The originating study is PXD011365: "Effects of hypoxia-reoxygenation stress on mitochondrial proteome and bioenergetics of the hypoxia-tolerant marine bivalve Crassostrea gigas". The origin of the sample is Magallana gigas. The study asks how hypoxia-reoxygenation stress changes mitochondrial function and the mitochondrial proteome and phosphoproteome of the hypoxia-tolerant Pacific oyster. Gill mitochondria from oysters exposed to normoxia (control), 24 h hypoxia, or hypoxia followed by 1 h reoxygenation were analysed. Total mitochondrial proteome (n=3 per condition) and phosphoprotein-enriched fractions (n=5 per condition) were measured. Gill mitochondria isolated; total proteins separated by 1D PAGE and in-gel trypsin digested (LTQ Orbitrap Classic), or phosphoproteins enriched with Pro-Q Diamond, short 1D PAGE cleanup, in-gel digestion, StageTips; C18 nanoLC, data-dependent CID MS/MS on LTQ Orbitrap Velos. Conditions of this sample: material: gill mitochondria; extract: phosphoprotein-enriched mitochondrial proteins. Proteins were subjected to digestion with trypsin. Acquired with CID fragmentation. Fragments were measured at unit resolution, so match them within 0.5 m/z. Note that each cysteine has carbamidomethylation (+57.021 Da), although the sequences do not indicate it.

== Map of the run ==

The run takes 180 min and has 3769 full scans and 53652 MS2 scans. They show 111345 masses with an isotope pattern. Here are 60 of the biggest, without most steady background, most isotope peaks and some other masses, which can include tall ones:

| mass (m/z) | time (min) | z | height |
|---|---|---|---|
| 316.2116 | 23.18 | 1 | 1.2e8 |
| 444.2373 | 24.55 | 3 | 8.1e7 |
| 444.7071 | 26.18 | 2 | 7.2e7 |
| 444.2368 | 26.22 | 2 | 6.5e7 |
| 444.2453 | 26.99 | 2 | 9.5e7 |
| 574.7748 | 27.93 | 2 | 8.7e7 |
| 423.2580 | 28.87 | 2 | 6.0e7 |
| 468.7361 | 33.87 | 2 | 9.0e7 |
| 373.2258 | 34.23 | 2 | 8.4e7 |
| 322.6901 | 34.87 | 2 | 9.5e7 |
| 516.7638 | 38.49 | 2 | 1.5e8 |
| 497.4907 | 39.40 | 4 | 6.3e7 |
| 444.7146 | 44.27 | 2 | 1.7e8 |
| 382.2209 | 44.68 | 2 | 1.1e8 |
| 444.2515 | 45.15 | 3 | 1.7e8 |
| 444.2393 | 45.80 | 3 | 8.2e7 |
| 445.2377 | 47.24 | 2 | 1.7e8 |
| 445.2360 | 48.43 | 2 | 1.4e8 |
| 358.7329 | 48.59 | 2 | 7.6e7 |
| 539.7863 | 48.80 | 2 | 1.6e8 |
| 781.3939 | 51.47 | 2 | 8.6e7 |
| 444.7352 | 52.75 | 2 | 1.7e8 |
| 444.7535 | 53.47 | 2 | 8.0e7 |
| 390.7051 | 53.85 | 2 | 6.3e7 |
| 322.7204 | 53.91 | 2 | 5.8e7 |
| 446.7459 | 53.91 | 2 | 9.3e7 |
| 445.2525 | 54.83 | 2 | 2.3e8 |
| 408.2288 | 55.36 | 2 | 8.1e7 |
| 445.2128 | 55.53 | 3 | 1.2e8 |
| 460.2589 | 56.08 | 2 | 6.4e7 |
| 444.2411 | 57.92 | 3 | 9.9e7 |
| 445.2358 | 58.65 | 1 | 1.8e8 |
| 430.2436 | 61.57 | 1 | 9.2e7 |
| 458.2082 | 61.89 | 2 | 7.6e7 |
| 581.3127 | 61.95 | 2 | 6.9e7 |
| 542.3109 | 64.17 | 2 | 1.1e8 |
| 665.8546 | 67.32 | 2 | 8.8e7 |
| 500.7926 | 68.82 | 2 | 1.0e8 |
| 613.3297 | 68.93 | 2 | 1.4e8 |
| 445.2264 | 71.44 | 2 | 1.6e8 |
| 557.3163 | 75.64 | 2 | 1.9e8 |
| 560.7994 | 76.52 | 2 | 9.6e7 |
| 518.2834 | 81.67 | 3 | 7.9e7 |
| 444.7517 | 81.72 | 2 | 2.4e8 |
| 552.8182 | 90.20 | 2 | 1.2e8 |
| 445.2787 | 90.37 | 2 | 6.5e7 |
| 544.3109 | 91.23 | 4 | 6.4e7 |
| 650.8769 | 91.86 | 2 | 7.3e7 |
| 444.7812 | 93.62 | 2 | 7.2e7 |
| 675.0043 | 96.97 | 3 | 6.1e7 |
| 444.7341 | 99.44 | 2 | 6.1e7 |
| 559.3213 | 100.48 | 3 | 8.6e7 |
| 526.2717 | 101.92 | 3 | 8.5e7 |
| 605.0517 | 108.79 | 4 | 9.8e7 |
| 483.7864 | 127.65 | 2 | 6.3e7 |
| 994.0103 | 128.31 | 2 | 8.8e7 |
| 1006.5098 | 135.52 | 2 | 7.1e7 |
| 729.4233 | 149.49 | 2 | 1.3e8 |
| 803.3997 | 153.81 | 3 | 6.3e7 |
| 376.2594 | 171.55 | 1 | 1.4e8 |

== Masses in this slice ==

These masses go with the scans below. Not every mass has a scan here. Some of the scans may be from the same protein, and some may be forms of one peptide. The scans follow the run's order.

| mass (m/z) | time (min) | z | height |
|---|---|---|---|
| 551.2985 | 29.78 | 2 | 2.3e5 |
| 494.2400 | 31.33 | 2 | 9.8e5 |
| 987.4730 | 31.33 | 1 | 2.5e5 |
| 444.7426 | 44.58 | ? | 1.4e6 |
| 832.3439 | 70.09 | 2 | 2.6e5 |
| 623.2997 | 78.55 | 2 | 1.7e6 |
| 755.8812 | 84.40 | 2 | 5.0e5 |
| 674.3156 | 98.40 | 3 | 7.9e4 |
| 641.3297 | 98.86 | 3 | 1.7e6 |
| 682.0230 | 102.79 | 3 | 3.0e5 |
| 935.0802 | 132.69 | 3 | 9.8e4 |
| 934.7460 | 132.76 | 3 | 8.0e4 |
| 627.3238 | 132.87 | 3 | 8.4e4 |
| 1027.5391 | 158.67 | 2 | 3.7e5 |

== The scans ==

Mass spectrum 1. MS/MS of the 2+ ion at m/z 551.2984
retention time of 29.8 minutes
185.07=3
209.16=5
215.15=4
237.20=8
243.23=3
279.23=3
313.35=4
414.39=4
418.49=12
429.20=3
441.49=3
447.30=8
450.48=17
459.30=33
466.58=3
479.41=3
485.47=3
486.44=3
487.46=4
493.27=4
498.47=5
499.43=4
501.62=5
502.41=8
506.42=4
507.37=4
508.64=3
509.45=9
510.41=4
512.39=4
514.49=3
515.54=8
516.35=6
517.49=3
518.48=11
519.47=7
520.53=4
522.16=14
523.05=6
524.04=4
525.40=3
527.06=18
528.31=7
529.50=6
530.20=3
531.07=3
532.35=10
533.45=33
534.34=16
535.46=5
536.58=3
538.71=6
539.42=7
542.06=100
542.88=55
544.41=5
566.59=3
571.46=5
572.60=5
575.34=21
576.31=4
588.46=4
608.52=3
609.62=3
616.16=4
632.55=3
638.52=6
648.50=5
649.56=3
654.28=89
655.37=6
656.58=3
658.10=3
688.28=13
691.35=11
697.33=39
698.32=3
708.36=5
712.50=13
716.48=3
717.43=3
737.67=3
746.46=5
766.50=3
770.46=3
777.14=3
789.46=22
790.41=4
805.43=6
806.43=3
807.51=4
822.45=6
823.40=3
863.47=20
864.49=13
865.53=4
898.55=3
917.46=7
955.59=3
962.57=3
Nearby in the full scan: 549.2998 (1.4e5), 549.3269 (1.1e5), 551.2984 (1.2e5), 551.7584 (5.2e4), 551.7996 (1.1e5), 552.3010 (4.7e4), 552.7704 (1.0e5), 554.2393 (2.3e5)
Best hit: ALQTLQDQGK (confidence 0.99)
Assigned peaks: y4 = 447.30, y5 = 575.34, y6 = 688.28, y7 = 789.46, y8 = 917.46, y8(2+) = 459.30, b7 = 770.46, b8 = 898.55, b9 = 955.59, y8-18(2+) = 450.48, b5-18 = 509.45, prec-18(2+) = 542.06, y5 isotope = 576.31, y7 isotope = 790.41

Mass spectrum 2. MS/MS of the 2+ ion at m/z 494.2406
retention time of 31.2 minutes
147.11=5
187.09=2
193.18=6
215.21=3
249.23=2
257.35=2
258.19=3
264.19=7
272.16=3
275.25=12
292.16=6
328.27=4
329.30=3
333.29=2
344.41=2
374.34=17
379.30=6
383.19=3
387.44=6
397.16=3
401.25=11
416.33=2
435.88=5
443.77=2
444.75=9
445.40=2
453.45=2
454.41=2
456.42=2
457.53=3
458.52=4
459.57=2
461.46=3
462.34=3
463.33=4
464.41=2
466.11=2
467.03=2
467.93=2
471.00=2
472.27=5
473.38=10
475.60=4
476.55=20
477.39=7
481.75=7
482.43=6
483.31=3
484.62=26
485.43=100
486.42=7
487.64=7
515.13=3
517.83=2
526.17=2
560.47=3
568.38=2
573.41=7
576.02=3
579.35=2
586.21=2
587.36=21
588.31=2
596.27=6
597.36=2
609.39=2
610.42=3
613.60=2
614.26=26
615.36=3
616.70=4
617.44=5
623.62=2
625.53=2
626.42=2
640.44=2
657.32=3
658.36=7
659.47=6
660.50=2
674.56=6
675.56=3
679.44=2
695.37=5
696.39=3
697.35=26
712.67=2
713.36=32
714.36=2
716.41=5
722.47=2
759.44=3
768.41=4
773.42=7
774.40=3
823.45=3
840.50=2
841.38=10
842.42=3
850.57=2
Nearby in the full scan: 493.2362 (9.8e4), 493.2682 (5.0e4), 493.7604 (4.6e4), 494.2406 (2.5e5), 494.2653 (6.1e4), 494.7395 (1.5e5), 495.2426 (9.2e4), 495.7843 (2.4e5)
Best hit: [+42.0106]-GDGENVVQK (confidence 0.99)
Assigned peaks: y1 = 147.11, y2 = 275.25, y3 = 374.34, y4 = 473.38, y5 = 587.36, y6 = 716.41, y7 = 773.42, y8(2+) = 444.75, b2 = 215.21, b3 = 272.16, b4 = 401.25, b5 = 515.13, b6 = 614.26, b7 = 713.36, b8 = 841.38, y2-17 = 258.19, b4-18 = 383.19, b6-18 = 596.27, b7-18 = 695.37, b8-18 = 823.45, prec-18(2+) = 485.43, y5 isotope = 588.31, b6 isotope = 615.36, b7 isotope = 714.36, y7 isotope = 774.40, b8 isotope = 842.42

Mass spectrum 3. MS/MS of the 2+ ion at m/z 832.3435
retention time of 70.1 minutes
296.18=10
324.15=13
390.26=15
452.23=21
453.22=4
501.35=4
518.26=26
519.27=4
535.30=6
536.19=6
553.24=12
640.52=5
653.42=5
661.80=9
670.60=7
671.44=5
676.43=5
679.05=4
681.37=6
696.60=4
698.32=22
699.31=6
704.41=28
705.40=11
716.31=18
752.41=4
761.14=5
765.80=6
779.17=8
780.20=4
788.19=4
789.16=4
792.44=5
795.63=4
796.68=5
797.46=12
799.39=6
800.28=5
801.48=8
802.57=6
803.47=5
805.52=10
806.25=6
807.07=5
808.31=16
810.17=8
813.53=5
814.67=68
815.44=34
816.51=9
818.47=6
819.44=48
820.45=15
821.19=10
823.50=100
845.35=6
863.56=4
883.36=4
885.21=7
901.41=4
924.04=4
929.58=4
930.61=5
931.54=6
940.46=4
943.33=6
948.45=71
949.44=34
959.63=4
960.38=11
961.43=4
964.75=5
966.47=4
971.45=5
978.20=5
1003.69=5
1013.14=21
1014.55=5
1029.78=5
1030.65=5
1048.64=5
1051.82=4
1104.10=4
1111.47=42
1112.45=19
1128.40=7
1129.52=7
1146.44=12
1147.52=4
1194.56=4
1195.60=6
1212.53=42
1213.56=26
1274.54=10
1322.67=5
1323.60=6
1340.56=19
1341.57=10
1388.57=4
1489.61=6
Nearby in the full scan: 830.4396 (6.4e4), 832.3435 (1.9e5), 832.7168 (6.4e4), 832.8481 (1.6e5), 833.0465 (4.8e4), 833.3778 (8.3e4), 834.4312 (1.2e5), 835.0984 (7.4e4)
Best hit: CYQTYEDWQNTR (confidence 0.99)
Assigned peaks: y3 = 390.26, y4 = 518.26, y5 = 704.41, y6 = 819.44, y7 = 948.45, y8 = 1111.47, y9 = 1212.53, y10 = 1340.56, y11(2+) = 752.41, b2 = 324.15, b3 = 452.23, b4 = 553.24, b5 = 716.31, b6 = 845.35, b7 = 960.38, b8 = 1146.44, b9 = 1274.54, b10 = 1388.57, b11 = 1489.61, y4-17 = 501.35, y6-18 = 801.48, y9-18 = 1194.56, y9-17 = 1195.60, y10-18 = 1322.67, y10-17 = 1323.60, y10-18(2+) = 661.80, b4-18 = 535.30, b5-18 = 698.32, b7-17 = 943.33, b8-18 = 1128.40, b8-17 = 1129.52, a2 = 296.18, prec-18(2+) = 823.50, b3 isotope = 453.22, y4 isotope = 519.27, y5 isotope = 705.40, y6 isotope = 820.45, y7 isotope = 949.44, b7 isotope = 961.43, y8 isotope = 1112.45, b8 isotope = 1147.52, y9 isotope = 1213.56, y10 isotope = 1341.57

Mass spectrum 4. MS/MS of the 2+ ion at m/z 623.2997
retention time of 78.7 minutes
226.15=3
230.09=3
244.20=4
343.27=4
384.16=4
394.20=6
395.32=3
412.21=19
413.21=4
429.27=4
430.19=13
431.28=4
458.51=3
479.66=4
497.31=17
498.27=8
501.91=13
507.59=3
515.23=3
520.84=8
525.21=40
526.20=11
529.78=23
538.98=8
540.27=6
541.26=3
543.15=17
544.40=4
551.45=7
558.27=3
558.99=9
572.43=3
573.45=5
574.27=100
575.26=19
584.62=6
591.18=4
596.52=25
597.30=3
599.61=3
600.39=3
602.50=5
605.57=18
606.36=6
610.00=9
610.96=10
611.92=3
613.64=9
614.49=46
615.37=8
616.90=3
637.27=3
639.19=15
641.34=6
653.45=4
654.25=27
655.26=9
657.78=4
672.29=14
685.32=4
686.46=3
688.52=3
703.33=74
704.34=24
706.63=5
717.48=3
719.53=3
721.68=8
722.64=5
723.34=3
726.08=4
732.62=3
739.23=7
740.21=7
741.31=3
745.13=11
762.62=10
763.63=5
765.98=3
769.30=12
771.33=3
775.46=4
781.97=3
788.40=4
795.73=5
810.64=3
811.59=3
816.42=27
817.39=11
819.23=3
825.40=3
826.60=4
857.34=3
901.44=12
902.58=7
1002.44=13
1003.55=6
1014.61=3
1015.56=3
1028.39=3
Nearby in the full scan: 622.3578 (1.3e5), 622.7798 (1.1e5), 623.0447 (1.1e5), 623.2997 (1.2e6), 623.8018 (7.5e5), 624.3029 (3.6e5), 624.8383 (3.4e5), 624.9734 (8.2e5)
Best hit: ENWIEPMQAK (confidence 0.99)
Assigned peaks: y5 = 574.27, y6 = 703.33, y7 = 816.42, y8 = 1002.44, y8(2+) = 501.91, y9(2+) = 558.99, b3 = 430.19, b4 = 543.15, b5 = 672.29, b6 = 769.30, b8 = 1028.39, y6-18 = 685.32, b2-18 = 226.15, b3-18 = 412.21, b4-18 = 525.21, b5-18 = 654.25, a4 = 515.23, prec-18(2+) = 614.49, b3 isotope = 431.28, y5 isotope = 575.26, y6 isotope = 704.34, y7 isotope = 817.39, y8 isotope = 1003.55

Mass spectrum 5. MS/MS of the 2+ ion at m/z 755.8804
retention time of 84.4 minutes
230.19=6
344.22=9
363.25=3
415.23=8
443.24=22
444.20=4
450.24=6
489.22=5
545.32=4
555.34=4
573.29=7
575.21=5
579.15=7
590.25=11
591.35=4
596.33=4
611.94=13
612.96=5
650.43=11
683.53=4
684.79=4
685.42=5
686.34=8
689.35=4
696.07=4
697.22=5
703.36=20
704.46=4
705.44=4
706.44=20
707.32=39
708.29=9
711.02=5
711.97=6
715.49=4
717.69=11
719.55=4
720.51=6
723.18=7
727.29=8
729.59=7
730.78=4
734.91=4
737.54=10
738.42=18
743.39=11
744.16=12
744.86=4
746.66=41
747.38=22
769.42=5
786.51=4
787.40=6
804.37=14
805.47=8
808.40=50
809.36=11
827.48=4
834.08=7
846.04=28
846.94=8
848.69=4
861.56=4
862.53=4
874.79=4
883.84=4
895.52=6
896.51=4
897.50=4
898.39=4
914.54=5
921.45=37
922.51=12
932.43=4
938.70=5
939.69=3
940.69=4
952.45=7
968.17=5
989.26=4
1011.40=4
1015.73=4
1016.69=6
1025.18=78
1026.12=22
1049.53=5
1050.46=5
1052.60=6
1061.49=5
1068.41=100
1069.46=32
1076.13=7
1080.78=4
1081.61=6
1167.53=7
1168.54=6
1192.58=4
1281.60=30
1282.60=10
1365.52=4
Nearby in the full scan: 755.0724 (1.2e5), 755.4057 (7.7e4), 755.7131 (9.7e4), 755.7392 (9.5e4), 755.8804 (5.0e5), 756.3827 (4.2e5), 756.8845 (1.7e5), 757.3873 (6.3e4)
Best hit: TQNVFLTGAEMTAK (confidence 0.99)
Assigned peaks: y4 = 450.24, y6 = 650.43, y7 = 707.32, y8 = 808.40, y9 = 921.45, y10 = 1068.41, y11 = 1167.53, y12 = 1281.60, b2 = 230.19, b3 = 344.22, b4 = 443.24, b5 = 590.25, b6 = 703.36, b7 = 804.37, b8 = 861.56, b9 = 932.43, b10 = 1061.49, b11 = 1192.58, y7-18 = 689.35, b5-17 = 573.29, b6-18 = 685.42, b6-17 = 686.34, b7-17 = 787.40, b9-18 = 914.54, a4 = 415.23, prec-18(2+) = 746.66, b4 isotope = 444.20, b5 isotope = 591.35, b6 isotope = 704.46, y7 isotope = 708.29, b7 isotope = 805.47, y8 isotope = 809.36, y9 isotope = 922.51, y10 isotope = 1069.46, y11 isotope = 1168.54, y12 isotope = 1282.60

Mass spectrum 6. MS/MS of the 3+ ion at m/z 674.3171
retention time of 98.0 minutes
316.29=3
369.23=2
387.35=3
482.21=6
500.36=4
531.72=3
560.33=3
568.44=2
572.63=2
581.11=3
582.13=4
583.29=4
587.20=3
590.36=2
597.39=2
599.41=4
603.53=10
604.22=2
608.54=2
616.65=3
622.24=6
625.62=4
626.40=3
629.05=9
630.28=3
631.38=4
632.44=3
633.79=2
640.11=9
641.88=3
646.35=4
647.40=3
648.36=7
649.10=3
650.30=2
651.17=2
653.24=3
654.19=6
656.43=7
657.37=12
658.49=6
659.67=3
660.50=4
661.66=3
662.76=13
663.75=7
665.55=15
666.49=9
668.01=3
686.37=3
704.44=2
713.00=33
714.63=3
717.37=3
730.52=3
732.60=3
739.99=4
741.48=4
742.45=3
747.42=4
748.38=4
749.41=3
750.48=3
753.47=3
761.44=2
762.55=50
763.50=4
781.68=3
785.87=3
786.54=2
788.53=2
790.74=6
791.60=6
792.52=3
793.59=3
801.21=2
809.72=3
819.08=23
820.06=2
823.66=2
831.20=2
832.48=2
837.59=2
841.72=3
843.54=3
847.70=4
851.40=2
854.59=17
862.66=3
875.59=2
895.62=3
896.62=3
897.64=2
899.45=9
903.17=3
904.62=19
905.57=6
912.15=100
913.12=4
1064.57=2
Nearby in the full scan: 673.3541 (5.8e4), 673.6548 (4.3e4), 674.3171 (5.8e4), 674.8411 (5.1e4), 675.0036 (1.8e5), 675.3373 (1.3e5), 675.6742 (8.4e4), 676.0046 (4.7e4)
Best hit: none found

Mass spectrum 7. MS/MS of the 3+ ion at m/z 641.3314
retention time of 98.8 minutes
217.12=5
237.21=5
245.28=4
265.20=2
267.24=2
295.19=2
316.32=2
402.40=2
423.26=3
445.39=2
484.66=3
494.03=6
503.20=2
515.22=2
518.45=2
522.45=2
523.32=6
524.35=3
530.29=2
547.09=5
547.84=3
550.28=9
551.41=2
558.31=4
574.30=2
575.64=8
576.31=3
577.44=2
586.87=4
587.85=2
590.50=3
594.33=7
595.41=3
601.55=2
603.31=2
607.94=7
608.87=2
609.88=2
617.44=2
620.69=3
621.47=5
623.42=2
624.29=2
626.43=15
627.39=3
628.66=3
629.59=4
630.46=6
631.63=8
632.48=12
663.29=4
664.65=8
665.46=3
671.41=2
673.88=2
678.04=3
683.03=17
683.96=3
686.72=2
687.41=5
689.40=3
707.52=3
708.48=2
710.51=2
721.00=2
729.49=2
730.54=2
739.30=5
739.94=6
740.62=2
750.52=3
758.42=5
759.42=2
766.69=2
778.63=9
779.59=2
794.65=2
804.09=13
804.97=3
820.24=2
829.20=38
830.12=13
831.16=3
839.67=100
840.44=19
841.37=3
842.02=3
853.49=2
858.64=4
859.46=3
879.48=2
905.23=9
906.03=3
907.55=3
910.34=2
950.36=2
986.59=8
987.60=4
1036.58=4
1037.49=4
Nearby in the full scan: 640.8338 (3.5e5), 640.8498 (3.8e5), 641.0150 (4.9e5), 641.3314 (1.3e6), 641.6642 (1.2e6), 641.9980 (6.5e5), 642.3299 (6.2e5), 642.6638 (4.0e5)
Best hit: LMAELLTDRESIASNMK (confidence 0.99)
Assigned peaks: y5 = 550.28, y6 = 663.29, y7 = 750.52, y11(2+) = 626.43, y12(2+) = 683.03, y14(2+) = 804.09, y15(2+) = 839.67, y16(2+) = 905.23, b5 = 558.31, b6 = 671.41, a2 = 217.12, y5 isotope = 551.41

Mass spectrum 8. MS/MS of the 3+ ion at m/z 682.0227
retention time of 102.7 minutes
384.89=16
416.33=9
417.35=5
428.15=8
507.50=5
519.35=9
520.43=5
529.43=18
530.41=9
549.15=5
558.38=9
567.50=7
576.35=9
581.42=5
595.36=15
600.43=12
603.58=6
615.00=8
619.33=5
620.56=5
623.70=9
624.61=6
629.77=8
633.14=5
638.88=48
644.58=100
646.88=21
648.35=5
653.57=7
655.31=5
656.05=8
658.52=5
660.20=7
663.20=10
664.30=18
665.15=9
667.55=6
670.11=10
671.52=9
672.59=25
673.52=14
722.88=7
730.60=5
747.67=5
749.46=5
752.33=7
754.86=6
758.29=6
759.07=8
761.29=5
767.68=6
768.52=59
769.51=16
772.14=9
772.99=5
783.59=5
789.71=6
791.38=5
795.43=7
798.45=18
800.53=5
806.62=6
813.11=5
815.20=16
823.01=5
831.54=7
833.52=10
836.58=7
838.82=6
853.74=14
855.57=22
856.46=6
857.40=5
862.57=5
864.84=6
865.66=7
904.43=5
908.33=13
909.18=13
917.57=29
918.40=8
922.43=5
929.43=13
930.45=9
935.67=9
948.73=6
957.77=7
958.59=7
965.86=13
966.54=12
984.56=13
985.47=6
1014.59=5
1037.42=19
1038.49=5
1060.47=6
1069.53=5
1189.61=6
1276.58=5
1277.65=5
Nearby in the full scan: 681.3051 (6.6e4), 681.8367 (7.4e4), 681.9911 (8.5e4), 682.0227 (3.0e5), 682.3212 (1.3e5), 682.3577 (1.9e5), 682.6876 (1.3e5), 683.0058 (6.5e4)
Best hit: ALKEAADVMMESPAAIQLR (confidence 0.99)
Assigned peaks: y3 = 416.33, y4 = 529.43, y5 = 600.43, y6 = 671.52, y7 = 768.52, y7(2+) = 384.89, y8 = 855.57, y9 = 984.56, y10(2+) = 558.38, b8 = 798.45, b9 = 929.43, b10 = 1060.47, b11 = 1189.61, b11(2+) = 595.36, b12 = 1276.58, b12(2+) = 638.88, b16(2+) = 815.20, b18(2+) = 935.67, y9-18 = 966.54, y7 isotope = 769.51, y8 isotope = 856.46, y9 isotope = 985.47, b12 isotope = 1277.65

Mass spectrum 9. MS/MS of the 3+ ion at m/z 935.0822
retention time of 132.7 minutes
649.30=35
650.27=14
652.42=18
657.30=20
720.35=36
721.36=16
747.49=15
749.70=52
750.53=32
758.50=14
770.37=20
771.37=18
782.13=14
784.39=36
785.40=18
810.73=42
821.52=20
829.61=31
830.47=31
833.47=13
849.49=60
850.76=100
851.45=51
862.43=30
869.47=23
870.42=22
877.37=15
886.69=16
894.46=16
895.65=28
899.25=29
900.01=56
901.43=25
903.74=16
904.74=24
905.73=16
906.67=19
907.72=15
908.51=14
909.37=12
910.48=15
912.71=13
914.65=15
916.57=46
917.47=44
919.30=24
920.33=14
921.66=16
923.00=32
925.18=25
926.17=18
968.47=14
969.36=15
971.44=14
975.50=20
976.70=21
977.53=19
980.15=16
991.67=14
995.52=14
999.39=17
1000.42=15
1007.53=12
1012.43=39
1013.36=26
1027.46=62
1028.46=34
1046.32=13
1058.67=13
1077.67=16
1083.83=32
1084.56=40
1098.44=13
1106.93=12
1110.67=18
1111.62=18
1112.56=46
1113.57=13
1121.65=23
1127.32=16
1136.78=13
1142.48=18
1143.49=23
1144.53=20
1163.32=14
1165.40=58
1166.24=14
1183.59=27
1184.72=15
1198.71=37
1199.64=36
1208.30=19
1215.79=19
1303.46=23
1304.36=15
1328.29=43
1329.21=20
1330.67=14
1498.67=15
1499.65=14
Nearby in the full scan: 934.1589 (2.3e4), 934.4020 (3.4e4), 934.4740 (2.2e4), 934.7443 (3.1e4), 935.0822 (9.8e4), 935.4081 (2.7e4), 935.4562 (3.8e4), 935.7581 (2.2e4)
Best hit: VPTIDECLVDDQLCMYEANEQMK at M+2 (confidence 0.90)
Assigned peaks: y5 = 649.30, y6 = 720.35, y7 = 849.49, y8 = 1012.43, y9 = 1143.49, y10 = 1303.46, y13(2+) = 830.47, b9 = 1027.46, b10 = 1142.48, b13 = 1498.67, b13(2+) = 749.70, b15(2+) = 895.65, b20(2+) = 1198.71, b22(2+) = 1328.29, b8-18 = 910.48, y5 isotope = 650.27, y6 isotope = 721.36, y8 isotope = 1013.36, b9 isotope = 1028.46, y9 isotope = 1144.53, y10 isotope = 1304.36, b13 isotope = 1499.65

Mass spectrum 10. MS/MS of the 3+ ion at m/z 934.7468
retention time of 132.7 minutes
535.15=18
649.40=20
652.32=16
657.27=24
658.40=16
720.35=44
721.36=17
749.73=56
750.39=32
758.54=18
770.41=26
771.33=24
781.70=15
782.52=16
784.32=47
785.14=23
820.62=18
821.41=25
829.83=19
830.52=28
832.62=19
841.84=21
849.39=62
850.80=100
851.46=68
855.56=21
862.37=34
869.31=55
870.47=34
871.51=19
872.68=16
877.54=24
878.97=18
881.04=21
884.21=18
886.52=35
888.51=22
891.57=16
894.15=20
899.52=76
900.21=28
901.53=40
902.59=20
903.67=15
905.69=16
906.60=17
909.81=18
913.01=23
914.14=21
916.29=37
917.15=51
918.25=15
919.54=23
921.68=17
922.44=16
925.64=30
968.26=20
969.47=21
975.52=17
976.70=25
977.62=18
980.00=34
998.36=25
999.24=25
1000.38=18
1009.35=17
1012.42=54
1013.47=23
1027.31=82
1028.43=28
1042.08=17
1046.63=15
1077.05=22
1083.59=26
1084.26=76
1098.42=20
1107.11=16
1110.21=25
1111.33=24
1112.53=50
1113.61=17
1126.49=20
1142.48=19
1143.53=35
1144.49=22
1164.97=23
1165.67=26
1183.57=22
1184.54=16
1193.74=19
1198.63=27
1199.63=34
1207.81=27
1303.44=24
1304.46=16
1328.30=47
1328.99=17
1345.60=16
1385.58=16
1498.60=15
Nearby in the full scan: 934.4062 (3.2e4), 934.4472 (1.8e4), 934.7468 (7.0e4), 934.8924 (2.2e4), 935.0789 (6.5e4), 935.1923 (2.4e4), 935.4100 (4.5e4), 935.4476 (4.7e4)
Best hit: VPTIDECLVDDQLCMYEANEQMK at M+1 (confidence 0.90)
Assigned peaks: y4 = 535.15, y5 = 649.40, y6 = 720.35, y7 = 849.39, y8 = 1012.42, y9 = 1143.53, y10 = 1303.44, y13(2+) = 830.52, b10 = 1142.48, b12 = 1385.58, b13(2+) = 749.73, b18(2+) = 1077.05, b20(2+) = 1198.63, b22(2+) = 1328.30, y9-17 = 1126.49, b15-18(2+) = 886.52, y6 isotope = 721.36, y8 isotope = 1013.47, y9 isotope = 1144.49, y10 isotope = 1304.46

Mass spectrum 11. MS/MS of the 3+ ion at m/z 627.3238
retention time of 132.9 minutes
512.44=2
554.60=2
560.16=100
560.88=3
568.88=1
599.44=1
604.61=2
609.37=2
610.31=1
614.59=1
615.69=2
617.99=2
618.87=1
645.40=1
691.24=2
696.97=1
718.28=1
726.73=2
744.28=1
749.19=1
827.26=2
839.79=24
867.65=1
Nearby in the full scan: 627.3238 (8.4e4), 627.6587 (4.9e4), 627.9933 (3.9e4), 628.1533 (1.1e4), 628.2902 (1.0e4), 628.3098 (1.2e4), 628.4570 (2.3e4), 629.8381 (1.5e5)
Best hit: SDPEAMLLHQIEQLQK (confidence 0.90)
Assigned peaks: y8(2+) = 512.44, y12(2+) = 726.73, y14(2+) = 839.79, y14(3+) = 560.16, b11-18(2+) = 609.37

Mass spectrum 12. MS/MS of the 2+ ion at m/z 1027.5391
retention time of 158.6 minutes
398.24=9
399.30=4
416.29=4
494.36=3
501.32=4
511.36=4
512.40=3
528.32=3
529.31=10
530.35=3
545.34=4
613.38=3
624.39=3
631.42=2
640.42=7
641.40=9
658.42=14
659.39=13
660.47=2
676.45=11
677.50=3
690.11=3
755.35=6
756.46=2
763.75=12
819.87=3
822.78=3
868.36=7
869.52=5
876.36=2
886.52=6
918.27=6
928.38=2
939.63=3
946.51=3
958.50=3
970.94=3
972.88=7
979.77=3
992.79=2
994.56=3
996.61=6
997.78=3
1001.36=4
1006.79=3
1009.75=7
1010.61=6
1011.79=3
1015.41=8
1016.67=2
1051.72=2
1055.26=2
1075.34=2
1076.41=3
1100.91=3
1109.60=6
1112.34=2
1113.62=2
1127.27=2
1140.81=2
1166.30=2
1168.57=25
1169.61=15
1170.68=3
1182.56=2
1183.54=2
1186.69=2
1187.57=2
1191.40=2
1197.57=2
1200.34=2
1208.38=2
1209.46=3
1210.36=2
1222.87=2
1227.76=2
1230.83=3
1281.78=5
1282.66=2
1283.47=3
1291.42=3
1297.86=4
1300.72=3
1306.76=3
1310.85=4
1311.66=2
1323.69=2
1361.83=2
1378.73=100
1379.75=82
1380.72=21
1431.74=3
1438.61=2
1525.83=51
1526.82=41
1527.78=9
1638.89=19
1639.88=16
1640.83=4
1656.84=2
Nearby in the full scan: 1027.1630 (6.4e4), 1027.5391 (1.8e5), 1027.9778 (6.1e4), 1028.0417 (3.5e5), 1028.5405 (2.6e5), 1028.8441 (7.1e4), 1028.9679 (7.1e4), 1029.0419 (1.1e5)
Best hit: NSTIIFPLPIDVM[+15.9949]ATFMK (confidence 0.75) / NSTIIFPLPIDVMATFM[+15.9949]K (confidence 0.25)
Assigned peaks, taking the likeliest candidate: y8 = 958.50, y10 = 1168.57, y11(2+) = 641.40, y12 = 1378.73, y13 = 1525.83, y13(2+) = 763.75, y14 = 1638.89, b4 = 416.29, b5 = 529.31, b6 = 676.45, b8 = 886.52, b12 = 1310.85, b4-18 = 398.24, b5-18 = 511.36, b6-18 = 658.42, b7-18 = 755.35, a5 = 501.32, b5 isotope = 530.35, b6 isotope = 677.50, y10 isotope = 1169.61, b12 isotope = 1311.66, y12 isotope = 1379.75, y13 isotope = 1526.82, y14 isotope = 1639.88

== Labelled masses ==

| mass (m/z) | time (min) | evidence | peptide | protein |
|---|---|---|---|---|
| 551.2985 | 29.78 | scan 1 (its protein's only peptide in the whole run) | ALQTLQDQGK | Vacuolar protein-sorting-associated protein 25 (A0A8W8KN18) (rests on one peptide) |
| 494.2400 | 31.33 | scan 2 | [+42.0106]-GDGENVVQK | NADH dehydrogenase [ubiquinone] 1 beta subcomplex subunit 10 (A0A8W8MTE9) |
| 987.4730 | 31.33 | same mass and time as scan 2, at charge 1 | [+42.0106]-GDGENVVQK | NADH dehydrogenase [ubiquinone] 1 beta subcomplex subunit 10 (A0A8W8MTE9) |
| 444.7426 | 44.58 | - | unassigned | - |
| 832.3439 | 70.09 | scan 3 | CYQTYEDWQNTR | NADH dehydrogenase [ubiquinone] 1 beta subcomplex subunit 10 (A0A8W8MTE9) |
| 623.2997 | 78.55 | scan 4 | ENWIEPMQAK | NADH dehydrogenase [ubiquinone] 1 beta subcomplex subunit 10 (A0A8W8MTE9) |
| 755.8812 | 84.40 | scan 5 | TQNVFLTGAEMTAK | non-specific serine/threonine protein kinase (K1Q951) |
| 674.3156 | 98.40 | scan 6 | unassigned | - |
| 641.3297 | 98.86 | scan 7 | LMAELLTDRESIASNMK | Mechanosensory protein 2 (K1Q525) |
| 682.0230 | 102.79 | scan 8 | ALKEAADVMMESPAAIQLR | Mechanosensory protein 2 (K1Q525) |
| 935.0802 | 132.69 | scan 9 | VPTIDECLVDDQLCMYEANEQMK at M+2 | NADH dehydrogenase [ubiquinone] 1 beta subcomplex subunit 10 (A0A8W8MTE9) |
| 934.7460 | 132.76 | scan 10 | VPTIDECLVDDQLCMYEANEQMK at M+1 | NADH dehydrogenase [ubiquinone] 1 beta subcomplex subunit 10 (A0A8W8MTE9) |
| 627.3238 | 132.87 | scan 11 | SDPEAMLLHQIEQLQK | non-specific serine/threonine protein kinase (K1Q951) |
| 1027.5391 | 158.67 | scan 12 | NSTIIFPLPIDVM[+15.9949]ATFMK (site uncertain) | Mechanosensory protein 2 (K1Q525) |

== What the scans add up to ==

- Scans 2, 3, 4, 9 and 10: 4 peptides of NADH dehydrogenase [ubiquinone] 1 beta subcomplex subunit 10 (A0A8W8MTE9, Magallana gigas). These scans cover residues 2-10, 45-54, 67-89 and 121-132 of its 176 residues.
- Scans 5 and 11: 2 peptides of non-specific serine/threonine protein kinase (CGI_10005580, K1Q951, Magallana gigas). These scans cover residues 136-149 and 452-467 of its 517 residues.
- Scans 7, 8 and 12: 3 peptides of Mechanosensory protein 2 (CGI_10014243, K1Q525, Magallana gigas). These scans cover residues 133-149, 207-225 and 337-354 of its 355 residues.